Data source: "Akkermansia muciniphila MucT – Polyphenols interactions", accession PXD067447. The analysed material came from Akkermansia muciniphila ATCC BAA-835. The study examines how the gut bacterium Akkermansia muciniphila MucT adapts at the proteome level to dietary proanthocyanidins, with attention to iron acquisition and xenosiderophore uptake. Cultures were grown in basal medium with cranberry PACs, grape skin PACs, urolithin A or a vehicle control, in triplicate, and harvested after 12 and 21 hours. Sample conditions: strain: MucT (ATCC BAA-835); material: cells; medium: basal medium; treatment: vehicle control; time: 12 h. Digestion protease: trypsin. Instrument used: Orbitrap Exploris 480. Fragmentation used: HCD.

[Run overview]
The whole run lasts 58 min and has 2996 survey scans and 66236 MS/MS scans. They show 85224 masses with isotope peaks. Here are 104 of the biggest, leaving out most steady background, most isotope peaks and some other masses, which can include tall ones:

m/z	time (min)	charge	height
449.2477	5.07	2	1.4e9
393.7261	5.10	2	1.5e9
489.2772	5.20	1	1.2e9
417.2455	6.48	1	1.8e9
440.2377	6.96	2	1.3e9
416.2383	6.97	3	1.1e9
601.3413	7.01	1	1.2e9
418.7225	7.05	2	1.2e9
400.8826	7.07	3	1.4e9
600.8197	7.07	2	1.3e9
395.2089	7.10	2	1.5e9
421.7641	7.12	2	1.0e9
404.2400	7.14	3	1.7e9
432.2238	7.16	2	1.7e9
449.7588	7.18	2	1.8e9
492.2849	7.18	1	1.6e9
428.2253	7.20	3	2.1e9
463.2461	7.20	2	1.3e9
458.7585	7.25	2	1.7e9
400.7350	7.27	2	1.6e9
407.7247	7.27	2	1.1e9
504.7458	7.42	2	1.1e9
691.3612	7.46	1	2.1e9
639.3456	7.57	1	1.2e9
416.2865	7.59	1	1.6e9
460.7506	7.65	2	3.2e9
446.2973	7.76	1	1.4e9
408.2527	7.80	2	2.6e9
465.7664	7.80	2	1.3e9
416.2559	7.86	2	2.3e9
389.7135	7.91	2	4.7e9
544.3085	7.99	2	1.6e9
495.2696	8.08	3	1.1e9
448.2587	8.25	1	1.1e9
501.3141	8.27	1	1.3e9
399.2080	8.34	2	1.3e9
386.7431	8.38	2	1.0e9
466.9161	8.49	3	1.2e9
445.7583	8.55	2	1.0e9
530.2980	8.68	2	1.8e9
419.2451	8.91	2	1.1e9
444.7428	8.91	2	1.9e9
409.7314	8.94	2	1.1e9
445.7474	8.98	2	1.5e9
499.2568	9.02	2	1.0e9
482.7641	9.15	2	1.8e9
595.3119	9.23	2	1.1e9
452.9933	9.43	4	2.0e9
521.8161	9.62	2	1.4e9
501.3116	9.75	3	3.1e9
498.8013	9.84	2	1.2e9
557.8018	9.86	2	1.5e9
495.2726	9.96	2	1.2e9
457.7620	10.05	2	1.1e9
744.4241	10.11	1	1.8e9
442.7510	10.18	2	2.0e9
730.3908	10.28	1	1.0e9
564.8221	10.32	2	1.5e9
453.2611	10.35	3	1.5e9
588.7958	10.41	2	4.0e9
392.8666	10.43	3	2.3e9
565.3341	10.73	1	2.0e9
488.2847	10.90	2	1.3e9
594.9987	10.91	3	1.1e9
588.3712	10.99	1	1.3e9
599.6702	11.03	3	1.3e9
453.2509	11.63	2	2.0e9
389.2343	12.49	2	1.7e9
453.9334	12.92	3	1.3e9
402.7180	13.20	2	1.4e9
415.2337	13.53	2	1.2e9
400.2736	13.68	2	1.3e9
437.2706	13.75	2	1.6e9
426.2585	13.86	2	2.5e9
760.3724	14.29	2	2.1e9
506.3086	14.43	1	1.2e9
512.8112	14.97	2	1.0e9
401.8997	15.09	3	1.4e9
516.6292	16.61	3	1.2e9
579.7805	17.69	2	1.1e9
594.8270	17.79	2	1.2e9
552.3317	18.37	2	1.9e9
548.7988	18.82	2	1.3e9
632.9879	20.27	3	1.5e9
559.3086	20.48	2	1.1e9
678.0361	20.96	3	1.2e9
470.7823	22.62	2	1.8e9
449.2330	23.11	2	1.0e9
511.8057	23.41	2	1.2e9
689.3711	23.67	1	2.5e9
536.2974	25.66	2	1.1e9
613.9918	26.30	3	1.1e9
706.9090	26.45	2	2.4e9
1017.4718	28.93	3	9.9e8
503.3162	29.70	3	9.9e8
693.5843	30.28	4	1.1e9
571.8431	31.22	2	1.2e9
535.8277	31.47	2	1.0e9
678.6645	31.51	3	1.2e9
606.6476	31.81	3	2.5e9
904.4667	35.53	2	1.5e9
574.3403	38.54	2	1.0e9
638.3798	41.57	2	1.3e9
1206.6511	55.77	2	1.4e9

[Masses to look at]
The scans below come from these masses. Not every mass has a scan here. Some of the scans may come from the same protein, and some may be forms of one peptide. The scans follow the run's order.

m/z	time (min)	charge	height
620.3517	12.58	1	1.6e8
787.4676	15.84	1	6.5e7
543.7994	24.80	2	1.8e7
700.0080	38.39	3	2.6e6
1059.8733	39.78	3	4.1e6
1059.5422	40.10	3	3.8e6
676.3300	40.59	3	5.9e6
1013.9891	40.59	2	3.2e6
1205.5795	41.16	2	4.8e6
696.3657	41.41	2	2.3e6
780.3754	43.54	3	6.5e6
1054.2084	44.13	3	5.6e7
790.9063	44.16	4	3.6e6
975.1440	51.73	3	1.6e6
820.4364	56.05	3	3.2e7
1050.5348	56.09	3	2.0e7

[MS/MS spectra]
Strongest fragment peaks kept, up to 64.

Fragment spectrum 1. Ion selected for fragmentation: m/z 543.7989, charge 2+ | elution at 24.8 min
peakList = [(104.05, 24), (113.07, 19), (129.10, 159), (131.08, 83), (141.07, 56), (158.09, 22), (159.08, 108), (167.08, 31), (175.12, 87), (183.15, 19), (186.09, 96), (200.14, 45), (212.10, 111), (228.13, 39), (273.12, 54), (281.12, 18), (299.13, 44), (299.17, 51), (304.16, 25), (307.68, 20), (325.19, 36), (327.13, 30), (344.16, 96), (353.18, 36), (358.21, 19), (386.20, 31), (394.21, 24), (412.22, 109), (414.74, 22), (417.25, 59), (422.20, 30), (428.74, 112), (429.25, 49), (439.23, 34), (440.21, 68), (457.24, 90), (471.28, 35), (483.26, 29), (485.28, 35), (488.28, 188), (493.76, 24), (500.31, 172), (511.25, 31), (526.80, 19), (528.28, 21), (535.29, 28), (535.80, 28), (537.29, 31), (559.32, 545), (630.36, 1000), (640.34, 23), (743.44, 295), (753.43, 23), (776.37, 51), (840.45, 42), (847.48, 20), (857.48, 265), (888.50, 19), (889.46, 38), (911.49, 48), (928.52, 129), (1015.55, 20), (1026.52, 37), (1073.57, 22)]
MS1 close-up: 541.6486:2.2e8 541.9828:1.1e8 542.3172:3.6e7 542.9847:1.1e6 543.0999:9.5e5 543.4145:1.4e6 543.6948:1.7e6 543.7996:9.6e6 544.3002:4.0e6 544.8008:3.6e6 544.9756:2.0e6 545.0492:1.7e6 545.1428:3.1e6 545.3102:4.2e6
Putative peptide: ASANLAAALER (confidence 99%)
Source protein: Enolase C-terminal domain-containing protein (Amuc_1816, B2UN23)
Explained peaks: 175.12: y1, 304.16: y2, 417.25: y3, 488.28: y4, 559.32: y5, 630.36: y6, 743.44: y7, 857.48: y8, 429.25: y8²⁺, 928.52: y9, 1015.55: y10, 159.08: b2, 344.16: b4, 457.24: b5, 528.28: b6, 158.09: y1-NH3, 840.45: y8-NH3, 911.49: y9-NH3, 141.07: b2-H2O, 212.10: b3-H2O, 327.13: b4-NH3, 439.23: b5-H2O, 440.21: b5-NH3, 511.25: b6-NH3, 131.08: a2, 186.09: AN internal, 200.14: NL-CO internal, 228.13: NL internal, 273.12: SAN internal, 299.17: ANL internal, 386.20: SANL internal

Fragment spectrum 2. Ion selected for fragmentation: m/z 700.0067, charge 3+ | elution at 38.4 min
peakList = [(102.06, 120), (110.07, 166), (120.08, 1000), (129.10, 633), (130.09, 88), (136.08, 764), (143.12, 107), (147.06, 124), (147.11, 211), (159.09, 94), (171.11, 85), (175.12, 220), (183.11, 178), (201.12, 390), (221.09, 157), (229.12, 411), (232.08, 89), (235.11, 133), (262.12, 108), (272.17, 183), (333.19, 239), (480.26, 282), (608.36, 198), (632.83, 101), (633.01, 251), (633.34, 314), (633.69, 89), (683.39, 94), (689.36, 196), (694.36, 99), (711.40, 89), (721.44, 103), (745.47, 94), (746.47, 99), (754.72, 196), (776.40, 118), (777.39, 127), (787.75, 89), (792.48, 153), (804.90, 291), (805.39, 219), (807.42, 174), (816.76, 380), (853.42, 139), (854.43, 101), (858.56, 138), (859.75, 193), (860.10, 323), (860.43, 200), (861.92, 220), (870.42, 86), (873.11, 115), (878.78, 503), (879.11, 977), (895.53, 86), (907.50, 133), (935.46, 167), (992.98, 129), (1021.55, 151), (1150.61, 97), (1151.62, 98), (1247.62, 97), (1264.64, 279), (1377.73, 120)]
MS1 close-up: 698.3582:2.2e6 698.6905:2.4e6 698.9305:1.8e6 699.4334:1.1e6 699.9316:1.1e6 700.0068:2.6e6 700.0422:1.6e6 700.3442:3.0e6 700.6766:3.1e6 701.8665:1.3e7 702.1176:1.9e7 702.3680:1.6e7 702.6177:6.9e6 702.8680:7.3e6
Putative peptide: LDFNGC[Propionamide]LNENDALKFWK (confidence 75%)
Source protein: Enolase C-terminal domain-containing protein (Amuc_1816, B2UN23), if the peptide is right
Explained peaks: 147.11: y1, 333.19: y2, 480.26: y3, 608.36: y4, 721.44: y5, 792.48: y6, 907.50: y7, 1021.55: y8, 1150.61: y9, 1264.64: y10, 632.83: y10²⁺, 1377.73: y11, 689.36: y11²⁺, 804.90: y13²⁺, 861.92: y14²⁺, 935.46: y15²⁺, 992.98: y16²⁺, 229.12: b2, 129.10: y1-H2O, 130.09: y1-NH3, 1247.62: y10-NH3, 853.42: y14-NH3²⁺, 201.12: a2, 102.06: Imm-E, 120.08: Imm-F, 159.09: Imm-W, 1151.62: y9 isotope

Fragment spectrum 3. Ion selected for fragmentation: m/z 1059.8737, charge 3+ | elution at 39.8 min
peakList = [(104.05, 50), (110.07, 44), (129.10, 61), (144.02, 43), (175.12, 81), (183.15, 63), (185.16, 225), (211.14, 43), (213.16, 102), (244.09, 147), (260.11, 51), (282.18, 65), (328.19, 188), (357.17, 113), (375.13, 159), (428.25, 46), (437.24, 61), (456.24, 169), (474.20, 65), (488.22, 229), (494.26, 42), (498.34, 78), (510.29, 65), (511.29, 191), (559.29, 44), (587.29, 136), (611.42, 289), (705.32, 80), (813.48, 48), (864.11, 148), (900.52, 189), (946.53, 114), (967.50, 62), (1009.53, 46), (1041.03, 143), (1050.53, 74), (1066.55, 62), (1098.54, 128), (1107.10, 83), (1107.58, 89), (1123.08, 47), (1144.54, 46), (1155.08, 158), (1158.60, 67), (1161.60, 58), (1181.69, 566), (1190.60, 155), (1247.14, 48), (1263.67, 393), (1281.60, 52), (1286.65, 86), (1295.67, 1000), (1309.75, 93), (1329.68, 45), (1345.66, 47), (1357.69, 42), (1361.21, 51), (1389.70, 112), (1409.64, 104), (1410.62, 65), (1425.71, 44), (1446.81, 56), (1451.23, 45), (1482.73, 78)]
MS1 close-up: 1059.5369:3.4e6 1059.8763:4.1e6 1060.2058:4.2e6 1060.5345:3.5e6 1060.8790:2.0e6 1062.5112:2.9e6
Putative peptide: LVDAGMPLALDM[Oxidation]GSDVEHQPAISSDLPIIR with an M+1 precursor (confidence 99%)
Source protein: Enolase C-terminal domain-containing protein (Amuc_1816, B2UN23)
Explained peaks: 175.12: y1, 498.34: y4, 611.42: y5, 813.48: y7, 900.52: y8, 1181.69: y11, 1309.75: y12, 1446.81: y13, 967.50: y18²⁺, 1041.03: y19²⁺, 1098.54: y20²⁺, 1155.08: y21²⁺, 1190.60: y22²⁺, 1247.14: y23²⁺, 1295.67: y24²⁺, 1361.21: y25²⁺, 1389.70: y26²⁺, 1482.73: y28²⁺, 213.16: b2, 328.19: b3, 456.24: b5, 587.29: b6, 1123.08: y21-CH4SO²⁺, 1158.60: y22-CH4SO²⁺, 1263.67: y24-CH4SO²⁺, 1286.65: y24-H2O²⁺, 1357.69: y26-CH4SO²⁺, 185.16: a2, 428.25: a5, 559.29: a6, 183.15: PL-CO internal, 211.14: PL internal, 244.09: DAG internal, 260.11: AGM internal, 282.18: PLA internal, 375.13: DAGM internal, 510.29: PLALD internal, 104.05: Imm-M, 110.07: Imm-H

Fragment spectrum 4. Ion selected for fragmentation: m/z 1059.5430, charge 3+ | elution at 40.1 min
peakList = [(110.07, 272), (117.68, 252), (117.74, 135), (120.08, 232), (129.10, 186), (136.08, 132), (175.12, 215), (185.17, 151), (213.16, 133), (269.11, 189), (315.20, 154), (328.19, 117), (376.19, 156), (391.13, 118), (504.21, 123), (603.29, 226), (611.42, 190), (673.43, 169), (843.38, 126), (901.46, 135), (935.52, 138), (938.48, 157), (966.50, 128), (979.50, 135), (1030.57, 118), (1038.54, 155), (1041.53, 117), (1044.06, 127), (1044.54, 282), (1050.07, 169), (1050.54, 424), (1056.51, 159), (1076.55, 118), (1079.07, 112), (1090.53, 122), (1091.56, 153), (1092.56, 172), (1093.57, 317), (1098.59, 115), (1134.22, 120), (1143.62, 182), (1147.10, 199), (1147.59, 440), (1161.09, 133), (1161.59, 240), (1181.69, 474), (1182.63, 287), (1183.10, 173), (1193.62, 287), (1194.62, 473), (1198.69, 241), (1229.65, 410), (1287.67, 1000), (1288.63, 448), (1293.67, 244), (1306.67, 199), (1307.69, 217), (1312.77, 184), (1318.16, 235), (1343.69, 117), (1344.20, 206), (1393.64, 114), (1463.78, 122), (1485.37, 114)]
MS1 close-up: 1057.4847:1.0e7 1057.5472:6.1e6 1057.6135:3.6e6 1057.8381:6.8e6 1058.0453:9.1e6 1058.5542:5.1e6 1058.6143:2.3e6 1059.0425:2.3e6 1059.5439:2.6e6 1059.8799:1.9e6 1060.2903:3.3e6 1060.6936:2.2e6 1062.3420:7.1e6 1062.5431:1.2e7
Putative peptide: LVDAGM[Oxidation]PLALDMGSDVEHQPAISSDLPIIR (confidence 90%)
Source protein: Enolase C-terminal domain-containing protein (Amuc_1816, B2UN23)
Explained peaks: 175.12: y1, 611.42: y5, 1181.69: y11, 1090.53: y20²⁺, 1147.10: y21²⁺, 1287.67: y24²⁺, 213.16: b2, 328.19: b3, 603.29: b6, 185.17: a2, 391.13: DAGM[Oxidation] internal, 110.07: Imm-H

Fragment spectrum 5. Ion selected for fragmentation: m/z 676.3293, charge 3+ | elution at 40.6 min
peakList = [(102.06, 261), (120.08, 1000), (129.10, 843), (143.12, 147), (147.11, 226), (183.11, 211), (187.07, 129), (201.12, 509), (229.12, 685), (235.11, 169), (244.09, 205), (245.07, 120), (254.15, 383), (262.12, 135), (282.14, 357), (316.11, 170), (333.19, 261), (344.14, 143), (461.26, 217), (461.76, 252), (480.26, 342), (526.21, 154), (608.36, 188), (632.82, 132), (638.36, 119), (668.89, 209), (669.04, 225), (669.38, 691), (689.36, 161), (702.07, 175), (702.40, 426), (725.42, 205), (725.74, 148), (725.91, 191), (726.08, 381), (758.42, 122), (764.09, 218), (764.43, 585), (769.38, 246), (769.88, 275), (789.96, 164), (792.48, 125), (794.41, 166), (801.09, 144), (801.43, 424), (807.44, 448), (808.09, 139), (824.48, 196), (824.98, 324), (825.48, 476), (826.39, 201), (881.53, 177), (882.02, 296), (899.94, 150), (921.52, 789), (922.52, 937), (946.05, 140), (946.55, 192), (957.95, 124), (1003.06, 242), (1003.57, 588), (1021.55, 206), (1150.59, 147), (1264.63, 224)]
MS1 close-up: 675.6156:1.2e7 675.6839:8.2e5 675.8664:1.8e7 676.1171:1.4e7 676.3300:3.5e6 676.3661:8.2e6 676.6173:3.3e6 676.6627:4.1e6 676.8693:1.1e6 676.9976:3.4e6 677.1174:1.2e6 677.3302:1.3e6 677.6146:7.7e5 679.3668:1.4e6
Putative peptide: LDFNGCLNENDALKFWK (confidence 99%)
Source protein: Enolase C-terminal domain-containing protein (Amuc_1816, B2UN23)
Explained peaks: 147.11: y1, 333.19: y2, 480.26: y3, 608.36: y4, 792.48: y6, 1021.55: y8, 1150.59: y9, 1264.63: y10, 632.82: y10²⁺, 689.36: y11²⁺, 769.38: y13²⁺, 826.39: y14²⁺, 899.94: y15²⁺, 229.12: b2, 129.10: y1-H2O, 201.12: a2, 102.06: Imm-E, 120.08: Imm-F, 769.88: y13²⁺ isotope

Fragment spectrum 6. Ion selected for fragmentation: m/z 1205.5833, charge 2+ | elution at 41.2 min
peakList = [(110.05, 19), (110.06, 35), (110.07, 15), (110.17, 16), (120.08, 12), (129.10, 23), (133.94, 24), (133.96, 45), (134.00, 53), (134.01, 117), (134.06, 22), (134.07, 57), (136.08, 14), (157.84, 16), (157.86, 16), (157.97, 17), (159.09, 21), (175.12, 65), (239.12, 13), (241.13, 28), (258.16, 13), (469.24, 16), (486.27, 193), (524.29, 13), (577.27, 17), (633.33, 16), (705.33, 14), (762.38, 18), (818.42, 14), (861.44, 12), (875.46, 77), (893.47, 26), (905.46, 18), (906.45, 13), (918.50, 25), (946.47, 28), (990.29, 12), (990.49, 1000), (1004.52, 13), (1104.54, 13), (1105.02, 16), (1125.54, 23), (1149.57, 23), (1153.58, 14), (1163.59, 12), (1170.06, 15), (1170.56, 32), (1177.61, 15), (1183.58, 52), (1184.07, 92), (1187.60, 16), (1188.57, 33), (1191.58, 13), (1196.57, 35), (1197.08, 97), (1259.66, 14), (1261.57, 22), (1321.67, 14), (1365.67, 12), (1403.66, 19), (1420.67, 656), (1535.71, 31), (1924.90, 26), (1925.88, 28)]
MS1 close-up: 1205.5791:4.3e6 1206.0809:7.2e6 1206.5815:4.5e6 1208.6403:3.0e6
Putative peptide: TRIDFIEDPC[Propionamide]PFSIQSWER (confidence 75%)
Source protein: Enolase C-terminal domain-containing protein (Amuc_1816, B2UN23), if the peptide is right
Explained peaks: 175.12: y1, 577.27: y4, 705.33: y5, 818.42: y6, 1149.57: y9, 1420.67: y11, 1535.71: y12, 1924.90: y15, 258.16: b2, 486.27: b4, 633.33: b5, 875.46: b7, 990.49: b8, 241.13: b2-NH3, 469.24: b4-NH3, 1196.57: p-H2O²⁺, 120.08: Imm-F, 159.09: Imm-W, 1197.08: p-H2O²⁺ isotope

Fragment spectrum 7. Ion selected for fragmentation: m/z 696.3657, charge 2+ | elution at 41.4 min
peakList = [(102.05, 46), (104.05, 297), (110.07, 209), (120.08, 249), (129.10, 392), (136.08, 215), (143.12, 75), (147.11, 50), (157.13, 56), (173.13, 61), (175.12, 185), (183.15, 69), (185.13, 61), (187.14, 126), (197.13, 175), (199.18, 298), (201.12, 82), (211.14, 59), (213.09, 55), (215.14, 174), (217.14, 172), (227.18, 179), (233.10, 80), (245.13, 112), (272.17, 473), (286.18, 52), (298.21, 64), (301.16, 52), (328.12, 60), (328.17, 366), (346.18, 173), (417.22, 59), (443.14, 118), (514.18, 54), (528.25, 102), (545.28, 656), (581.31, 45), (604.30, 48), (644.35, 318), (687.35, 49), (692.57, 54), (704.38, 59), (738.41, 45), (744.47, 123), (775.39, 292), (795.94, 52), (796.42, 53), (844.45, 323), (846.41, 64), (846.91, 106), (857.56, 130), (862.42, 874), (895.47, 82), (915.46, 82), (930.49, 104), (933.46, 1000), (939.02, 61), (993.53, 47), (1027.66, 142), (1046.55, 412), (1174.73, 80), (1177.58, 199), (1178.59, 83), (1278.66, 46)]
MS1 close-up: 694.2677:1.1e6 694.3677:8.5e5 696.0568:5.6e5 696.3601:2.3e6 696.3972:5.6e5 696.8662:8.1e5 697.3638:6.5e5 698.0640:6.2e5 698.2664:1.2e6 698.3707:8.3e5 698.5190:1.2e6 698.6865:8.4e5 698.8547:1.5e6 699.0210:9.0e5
Putative peptide: LTMLASMVPSWR (confidence 99%)
Source protein: Enolase C-terminal domain-containing protein (Amuc_1816, B2UN23)
Explained peaks: 175.12: y1, 545.28: y4, 644.35: y5, 775.39: y6, 862.42: y7, 933.46: y8, 1046.55: y9, 1177.58: y10, 215.14: b2, 346.18: b3, 528.25: y4-NH3, 915.46: y8-H2O, 197.13: b2-H2O, 328.17: b3-H2O, 187.14: a2, 687.35: p-H2O²⁺, 157.13: LA-CO internal, 185.13: LA internal, 217.14: ML-CO internal, 233.10: TM internal, 245.13: ML internal, 417.22: TMLA internal, 104.05: Imm-M

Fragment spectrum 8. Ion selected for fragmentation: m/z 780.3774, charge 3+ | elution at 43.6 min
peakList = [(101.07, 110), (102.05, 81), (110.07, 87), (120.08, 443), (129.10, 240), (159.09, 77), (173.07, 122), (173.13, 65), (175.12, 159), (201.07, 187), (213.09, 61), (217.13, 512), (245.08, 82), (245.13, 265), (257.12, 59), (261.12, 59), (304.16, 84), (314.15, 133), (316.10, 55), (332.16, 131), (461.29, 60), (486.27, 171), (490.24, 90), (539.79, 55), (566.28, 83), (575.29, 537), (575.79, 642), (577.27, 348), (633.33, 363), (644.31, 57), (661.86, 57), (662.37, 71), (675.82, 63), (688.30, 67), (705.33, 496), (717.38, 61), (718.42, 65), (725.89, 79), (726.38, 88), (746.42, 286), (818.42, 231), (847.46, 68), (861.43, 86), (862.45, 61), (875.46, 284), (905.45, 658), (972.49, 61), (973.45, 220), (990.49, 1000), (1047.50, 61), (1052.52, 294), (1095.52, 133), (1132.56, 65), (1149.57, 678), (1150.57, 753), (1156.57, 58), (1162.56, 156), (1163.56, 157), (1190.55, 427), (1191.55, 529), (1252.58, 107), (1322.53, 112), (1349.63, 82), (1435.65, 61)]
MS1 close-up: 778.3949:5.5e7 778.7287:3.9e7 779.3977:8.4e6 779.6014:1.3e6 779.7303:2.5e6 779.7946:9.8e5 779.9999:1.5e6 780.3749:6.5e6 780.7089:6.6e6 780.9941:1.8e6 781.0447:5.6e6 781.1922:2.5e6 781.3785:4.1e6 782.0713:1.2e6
Putative peptide: TRIDFIEDPCPFSIQSWER (confidence 99%)
Source protein: Enolase C-terminal domain-containing protein (Amuc_1816, B2UN23)
Explained peaks: 175.12: y1, 304.16: y2, 490.24: y3, 577.27: y4, 705.33: y5, 818.42: y6, 905.45: y7, 1052.52: y8, 1149.57: y9, 575.29: y9²⁺, 1252.58: y10, 1349.63: y11, 486.27: b4, 633.33: b5, 746.42: b6, 875.46: b7, 990.49: b8, 1190.55: b10, 644.31: b11²⁺, 688.30: y5-NH3, 566.28: y9-H2O²⁺, 972.49: b8-H2O, 718.42: a6, 1162.56: a10, 173.07: PC-CO internal, 201.07: PC internal, 213.09: DP internal, 217.13: PF-CO internal, 245.08: ED internal, 245.13: PF internal, 314.15: PFS-H2O internal, 316.10: DPC internal, 332.16: PFS internal, 101.07: Imm-Q, 102.05: Imm-E, 120.08: Imm-F, 159.09: Imm-W, 575.79: y9²⁺ isotope, 1150.57: y9 isotope, 1163.56: a10 isotope, 1191.55: b10 isotope

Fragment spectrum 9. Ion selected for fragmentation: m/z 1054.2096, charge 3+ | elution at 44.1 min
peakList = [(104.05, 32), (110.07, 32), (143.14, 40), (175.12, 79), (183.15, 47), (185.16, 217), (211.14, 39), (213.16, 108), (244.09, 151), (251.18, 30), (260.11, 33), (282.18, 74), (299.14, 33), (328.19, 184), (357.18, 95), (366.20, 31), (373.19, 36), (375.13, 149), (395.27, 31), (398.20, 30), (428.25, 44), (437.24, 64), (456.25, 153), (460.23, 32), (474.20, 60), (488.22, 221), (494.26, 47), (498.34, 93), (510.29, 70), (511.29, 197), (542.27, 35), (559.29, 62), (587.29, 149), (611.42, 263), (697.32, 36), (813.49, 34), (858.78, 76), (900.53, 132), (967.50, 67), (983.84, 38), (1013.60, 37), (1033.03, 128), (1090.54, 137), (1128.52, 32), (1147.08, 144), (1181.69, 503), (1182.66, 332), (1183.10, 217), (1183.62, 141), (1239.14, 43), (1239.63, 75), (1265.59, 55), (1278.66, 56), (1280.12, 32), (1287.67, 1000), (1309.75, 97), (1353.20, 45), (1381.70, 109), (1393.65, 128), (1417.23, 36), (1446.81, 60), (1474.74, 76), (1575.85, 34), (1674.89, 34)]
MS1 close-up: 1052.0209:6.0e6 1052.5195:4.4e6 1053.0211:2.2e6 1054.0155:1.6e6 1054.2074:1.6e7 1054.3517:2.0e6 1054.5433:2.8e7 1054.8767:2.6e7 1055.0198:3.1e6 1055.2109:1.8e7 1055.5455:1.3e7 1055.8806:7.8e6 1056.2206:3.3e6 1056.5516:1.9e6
Compared with scan 4, this peptide measures about 16.00 Da lighter. The peaks in common include scan 4's b2, b3, y1, y5, y11, y20²⁺, y21²⁺ and y24²⁺. Moved by the same mass: that scan's b6 to 587.29.
Putative peptide: LVDAGMPLALDMGSDVEHQPAISSDLPIIR (confidence 99%)
Source protein: Enolase C-terminal domain-containing protein (Amuc_1816, B2UN23)
Explained peaks: 175.12: y1, 498.34: y4, 611.42: y5, 813.49: y7, 1013.60: y9, 1181.69: y11, 1309.75: y12, 1446.81: y13, 1575.85: y14, 967.50: y18²⁺, 1033.03: y19²⁺, 1090.54: y20²⁺, 1147.08: y21²⁺, 1239.14: y23²⁺, 1287.67: y24²⁺, 1353.20: y25²⁺, 1381.70: y26²⁺, 1417.23: y27²⁺, 1474.74: y28²⁺, 213.16: b2, 328.19: b3, 456.25: b5, 587.29: b6, 1278.66: y24-H2O²⁺, 185.16: a2, 428.25: a5, 559.29: a6, 183.15: PL-CO internal, 211.14: PL internal, 244.09: DAG internal, 260.11: AGM internal, 282.18: PLA internal, 375.13: DAGM internal, 395.27: PLAL internal, 510.29: PLALD internal, 104.05: Imm-M, 110.07: Imm-H, 1239.63: y23²⁺ isotope

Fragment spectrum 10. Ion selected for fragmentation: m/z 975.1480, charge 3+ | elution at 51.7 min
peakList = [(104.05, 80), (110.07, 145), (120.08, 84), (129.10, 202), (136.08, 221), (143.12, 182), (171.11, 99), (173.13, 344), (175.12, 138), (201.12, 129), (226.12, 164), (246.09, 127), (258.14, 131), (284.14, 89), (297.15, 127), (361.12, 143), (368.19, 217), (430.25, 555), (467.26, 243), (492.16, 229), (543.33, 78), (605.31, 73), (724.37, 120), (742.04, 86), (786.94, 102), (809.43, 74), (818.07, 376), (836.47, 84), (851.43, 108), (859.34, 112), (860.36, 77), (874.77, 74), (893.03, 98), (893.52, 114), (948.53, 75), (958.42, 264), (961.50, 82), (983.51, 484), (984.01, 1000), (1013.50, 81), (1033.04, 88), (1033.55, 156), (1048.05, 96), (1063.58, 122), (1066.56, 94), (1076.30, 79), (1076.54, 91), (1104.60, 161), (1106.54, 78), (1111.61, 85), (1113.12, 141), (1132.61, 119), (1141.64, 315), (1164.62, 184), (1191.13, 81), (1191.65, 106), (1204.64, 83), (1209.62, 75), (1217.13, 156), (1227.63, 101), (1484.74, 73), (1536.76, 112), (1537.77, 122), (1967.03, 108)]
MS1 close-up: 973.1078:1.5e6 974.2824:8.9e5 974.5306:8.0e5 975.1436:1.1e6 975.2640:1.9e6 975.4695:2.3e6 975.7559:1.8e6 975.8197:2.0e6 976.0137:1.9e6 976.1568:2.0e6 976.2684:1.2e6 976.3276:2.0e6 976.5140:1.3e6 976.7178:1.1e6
Putative peptide: MGGMDPQAAVPGGTGLGFDELLEHIPWK (confidence 90%)
Source protein: Enolase C-terminal domain-containing protein (Amuc_1816, B2UN23)
Explained peaks: 430.25: y3, 543.33: y4, 809.43: y6, 1164.62: y9, 983.51: y18²⁺, 1033.04: y19²⁺, 246.09: b3, 492.16: b5, 859.34: b9, 958.42: b10, 129.10: y1-H2O, 297.15: PQA internal, 361.12: GGMD internal, 368.19: PQAA internal, 467.26: PQAAV internal, 104.05: Imm-M, 110.07: Imm-H, 120.08: Imm-F, 984.01: y18²⁺ isotope, 1033.55: y19²⁺ isotope

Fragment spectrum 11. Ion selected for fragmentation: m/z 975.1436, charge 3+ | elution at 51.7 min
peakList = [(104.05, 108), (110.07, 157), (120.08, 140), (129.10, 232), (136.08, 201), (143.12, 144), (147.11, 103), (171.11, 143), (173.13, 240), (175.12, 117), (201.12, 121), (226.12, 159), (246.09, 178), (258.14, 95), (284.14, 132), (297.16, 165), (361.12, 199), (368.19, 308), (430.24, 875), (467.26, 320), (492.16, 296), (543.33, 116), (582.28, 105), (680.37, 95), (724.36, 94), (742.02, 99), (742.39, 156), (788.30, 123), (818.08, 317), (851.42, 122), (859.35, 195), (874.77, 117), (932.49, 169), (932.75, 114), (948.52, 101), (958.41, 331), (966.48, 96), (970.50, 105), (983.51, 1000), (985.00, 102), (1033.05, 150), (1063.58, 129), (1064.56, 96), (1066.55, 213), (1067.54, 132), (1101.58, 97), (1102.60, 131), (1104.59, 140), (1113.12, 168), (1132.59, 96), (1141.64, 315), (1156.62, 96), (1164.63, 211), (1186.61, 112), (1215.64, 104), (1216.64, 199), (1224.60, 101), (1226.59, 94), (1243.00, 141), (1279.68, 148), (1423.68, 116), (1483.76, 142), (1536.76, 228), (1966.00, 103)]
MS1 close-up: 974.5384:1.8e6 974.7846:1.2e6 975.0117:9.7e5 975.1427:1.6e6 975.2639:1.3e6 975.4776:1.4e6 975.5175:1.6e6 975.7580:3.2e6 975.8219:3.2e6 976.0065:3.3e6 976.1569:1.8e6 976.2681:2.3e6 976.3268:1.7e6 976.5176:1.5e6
Same precursor as scan 10 and at about the same time. The peaks in common include that scan's b5, b9, b10, y3, y4, y9, y18²⁺ and y19²⁺.
Putative peptide: MGGMDPQAAVPGGTGLGFDELLEHIPWK (confidence 90%)
Source protein: Enolase C-terminal domain-containing protein (Amuc_1816, B2UN23)
Explained peaks: 147.11: y1, 430.24: y3, 543.33: y4, 1164.63: y9, 1279.68: y10, 1483.76: y12, 742.39: y12²⁺, 1966.00: y18, 983.51: y18²⁺, 1033.05: y19²⁺, 1216.64: y23²⁺, 246.09: b3, 492.16: b5, 788.30: b8, 859.35: b9, 958.41: b10, 129.10: y1-H2O, 143.12: AV-CO internal, 171.11: AV internal, 226.12: PQ internal, 284.14: PW internal, 297.16: PQA internal, 361.12: GGMD internal, 368.19: PQAA internal, 467.26: PQAAV internal, 104.05: Imm-M, 110.07: Imm-H, 120.08: Imm-F

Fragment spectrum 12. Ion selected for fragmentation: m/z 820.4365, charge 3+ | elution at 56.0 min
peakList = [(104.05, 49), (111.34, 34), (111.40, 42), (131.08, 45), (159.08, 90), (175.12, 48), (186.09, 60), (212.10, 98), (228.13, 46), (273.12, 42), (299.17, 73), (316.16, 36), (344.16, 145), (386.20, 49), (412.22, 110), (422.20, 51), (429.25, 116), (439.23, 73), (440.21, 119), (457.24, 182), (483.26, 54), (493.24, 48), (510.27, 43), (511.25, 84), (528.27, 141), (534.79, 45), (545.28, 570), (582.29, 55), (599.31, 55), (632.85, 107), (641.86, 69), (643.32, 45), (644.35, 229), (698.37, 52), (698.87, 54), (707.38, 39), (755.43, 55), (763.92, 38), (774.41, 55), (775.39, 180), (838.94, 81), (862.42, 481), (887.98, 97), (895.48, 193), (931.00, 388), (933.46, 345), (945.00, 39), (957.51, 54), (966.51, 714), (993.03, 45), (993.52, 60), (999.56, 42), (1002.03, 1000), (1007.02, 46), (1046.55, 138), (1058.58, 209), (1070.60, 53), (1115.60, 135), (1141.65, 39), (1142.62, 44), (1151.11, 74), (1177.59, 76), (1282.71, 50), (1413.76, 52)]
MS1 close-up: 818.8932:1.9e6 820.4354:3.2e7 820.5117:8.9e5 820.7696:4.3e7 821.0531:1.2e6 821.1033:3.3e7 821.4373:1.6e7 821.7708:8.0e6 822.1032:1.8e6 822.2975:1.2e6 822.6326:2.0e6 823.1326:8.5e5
Relative to scan 7, the neutral mass is about 1067.57 Da heavier. Shared peaks include scan 7's y1, y4, y5, y6, y7, y8, y9 and y10. Shifted by that mass: scan 7's b2 to 1282.71 (b13 here), b3 to 1413.76 (b14 here).
Putative peptide: ASANLAAALERLTMLASMVPSWR (confidence 99%)
Source protein: Enolase C-terminal domain-containing protein (Amuc_1816, B2UN23)
Explained peaks: 175.12: y1, 545.28: y4, 644.35: y5, 775.39: y6, 862.42: y7, 933.46: y8, 1046.55: y9, 1177.59: y10, 774.41: y13²⁺, 838.94: y14²⁺, 895.48: y15²⁺, 931.00: y16²⁺, 966.51: y17²⁺, 1002.03: y18²⁺, 1058.58: y19²⁺, 1115.60: y20²⁺, 1151.11: y21²⁺, 159.08: b2, 344.16: b4, 457.24: b5, 599.31: b7, 534.79: b11²⁺, 1282.71: b13, 641.86: b13²⁺, 1413.76: b14, 707.38: b14²⁺, 763.92: b15²⁺, 957.51: y17-H2O²⁺, 993.03: y18-H2O²⁺, 993.52: y18-NH3²⁺, 212.10: b3-H2O, 439.23: b5-H2O, 440.21: b5-NH3, 510.27: b6-H2O, 511.25: b6-NH3, 582.29: b7-NH3, 632.85: b13-H2O²⁺, 698.37: b14-H2O²⁺, 131.08: a2, 316.16: a4, 429.25: a5, 186.09: AN internal, 228.13: NL internal, 299.17: ANL internal, 386.20: SANL internal, 104.05: Imm-M, 698.87: b14-H2O²⁺ isotope

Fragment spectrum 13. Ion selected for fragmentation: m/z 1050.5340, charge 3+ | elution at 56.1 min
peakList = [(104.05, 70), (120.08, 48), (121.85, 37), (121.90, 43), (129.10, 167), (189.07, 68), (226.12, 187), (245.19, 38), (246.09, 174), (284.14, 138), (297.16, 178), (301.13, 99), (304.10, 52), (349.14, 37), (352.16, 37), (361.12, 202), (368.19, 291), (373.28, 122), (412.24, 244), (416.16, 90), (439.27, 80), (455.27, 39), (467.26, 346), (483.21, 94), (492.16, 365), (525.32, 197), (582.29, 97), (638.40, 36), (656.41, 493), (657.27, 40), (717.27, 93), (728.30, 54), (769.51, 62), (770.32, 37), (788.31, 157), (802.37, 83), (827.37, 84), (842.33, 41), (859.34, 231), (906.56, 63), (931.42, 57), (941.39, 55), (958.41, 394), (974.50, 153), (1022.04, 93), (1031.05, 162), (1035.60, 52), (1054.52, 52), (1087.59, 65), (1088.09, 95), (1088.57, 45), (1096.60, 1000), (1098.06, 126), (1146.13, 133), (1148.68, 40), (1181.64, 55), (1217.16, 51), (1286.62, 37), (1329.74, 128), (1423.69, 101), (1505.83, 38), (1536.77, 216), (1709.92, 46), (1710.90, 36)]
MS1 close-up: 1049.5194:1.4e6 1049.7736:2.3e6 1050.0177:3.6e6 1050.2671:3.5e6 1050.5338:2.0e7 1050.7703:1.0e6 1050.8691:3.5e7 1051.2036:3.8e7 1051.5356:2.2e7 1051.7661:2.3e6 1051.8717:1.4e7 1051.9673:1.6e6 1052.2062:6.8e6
Compared with scan 10, this peptide measures about 226.16 Da heavier. Shared peaks include that scan's b3, b5, b9 and b10. Moved by the same mass, divided by the ion's charge: that scan's y3 to 656.41 (y5 here), y6 to 1035.60 (y8 here), y18²⁺ to 1096.60 (y20²⁺ here), y19²⁺ to 1146.13 (y21²⁺ here).
Putative peptide: MGGMDPQAAVPGGTGLGFDELLEHIPWKIL (confidence 99%)
Source protein: Enolase C-terminal domain-containing protein (Amuc_1816, B2UN23)
Explained peaks: 245.19: y2, 373.28: y3, 656.41: y5, 906.56: y7, 1035.60: y8, 1148.68: y9, 1505.83: y12, 1709.92: y14, 1096.60: y20²⁺, 1146.13: y21²⁺, 1181.64: y22²⁺, 1217.16: y23²⁺, 189.07: b2, 246.09: b3, 492.16: b5, 717.27: b7, 788.31: b8, 859.34: b9, 958.41: b10, 1087.59: y20-H2O²⁺, 1088.09: y20-NH3²⁺, 941.39: b10-NH3, 226.12: PQ internal, 284.14: PW internal, 297.16: PQA internal, 304.10: GMD internal, 361.12: GGMD internal, 368.19: PQAA internal, 412.24: PWK internal, 467.26: PQAAV internal, 525.32: IPWK internal, 104.05: Imm-M, 120.08: Imm-F

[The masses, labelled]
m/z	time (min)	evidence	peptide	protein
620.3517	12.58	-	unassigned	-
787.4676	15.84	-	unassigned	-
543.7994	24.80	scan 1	ASANLAAALER	Enolase C-terminal domain-containing protein (B2UN23)
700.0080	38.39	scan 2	LDFNGC[Propionamide]LNENDALKFWK (uncertain)	Enolase C-terminal domain-containing protein (B2UN23), if the peptide is right
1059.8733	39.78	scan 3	LVDAGMPLALDM[Oxidation]GSDVEHQPAISSDLPIIR with an M+1 precursor	Enolase C-terminal domain-containing protein (B2UN23)
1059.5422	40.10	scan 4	LVDAGM[Oxidation]PLALDMGSDVEHQPAISSDLPIIR	Enolase C-terminal domain-containing protein (B2UN23)
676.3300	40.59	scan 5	LDFNGCLNENDALKFWK	Enolase C-terminal domain-containing protein (B2UN23)
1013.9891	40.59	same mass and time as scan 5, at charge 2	LDFNGCLNENDALKFWK	Enolase C-terminal domain-containing protein (B2UN23)
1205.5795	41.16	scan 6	TRIDFIEDPC[Propionamide]PFSIQSWER (uncertain)	Enolase C-terminal domain-containing protein (B2UN23), if the peptide is right
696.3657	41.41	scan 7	LTMLASMVPSWR	Enolase C-terminal domain-containing protein (B2UN23)
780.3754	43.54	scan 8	TRIDFIEDPCPFSIQSWER	Enolase C-terminal domain-containing protein (B2UN23)
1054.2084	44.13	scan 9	LVDAGMPLALDMGSDVEHQPAISSDLPIIR	Enolase C-terminal domain-containing protein (B2UN23)
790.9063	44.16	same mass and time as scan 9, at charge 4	LVDAGMPLALDMGSDVEHQPAISSDLPIIR	Enolase C-terminal domain-containing protein (B2UN23)
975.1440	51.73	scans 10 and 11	MGGMDPQAAVPGGTGLGFDELLEHIPWK	Enolase C-terminal domain-containing protein (B2UN23)
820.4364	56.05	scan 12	ASANLAAALERLTMLASMVPSWR	Enolase C-terminal domain-containing protein (B2UN23)
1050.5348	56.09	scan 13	MGGMDPQAAVPGGTGLGFDELLEHIPWKIL	Enolase C-terminal domain-containing protein (B2UN23)

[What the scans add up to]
- Scans 1, 3, 4, 5, 7, 8, 9, 10, 11, 12 and 13: 8 peptides of Enolase C-terminal domain-containing protein (Amuc_1816, B2UN23). These scans cover residues 122-144, 147-163, 171-219 and 287-316 of its 316 residues. Scans 2 and 6 may belong here too.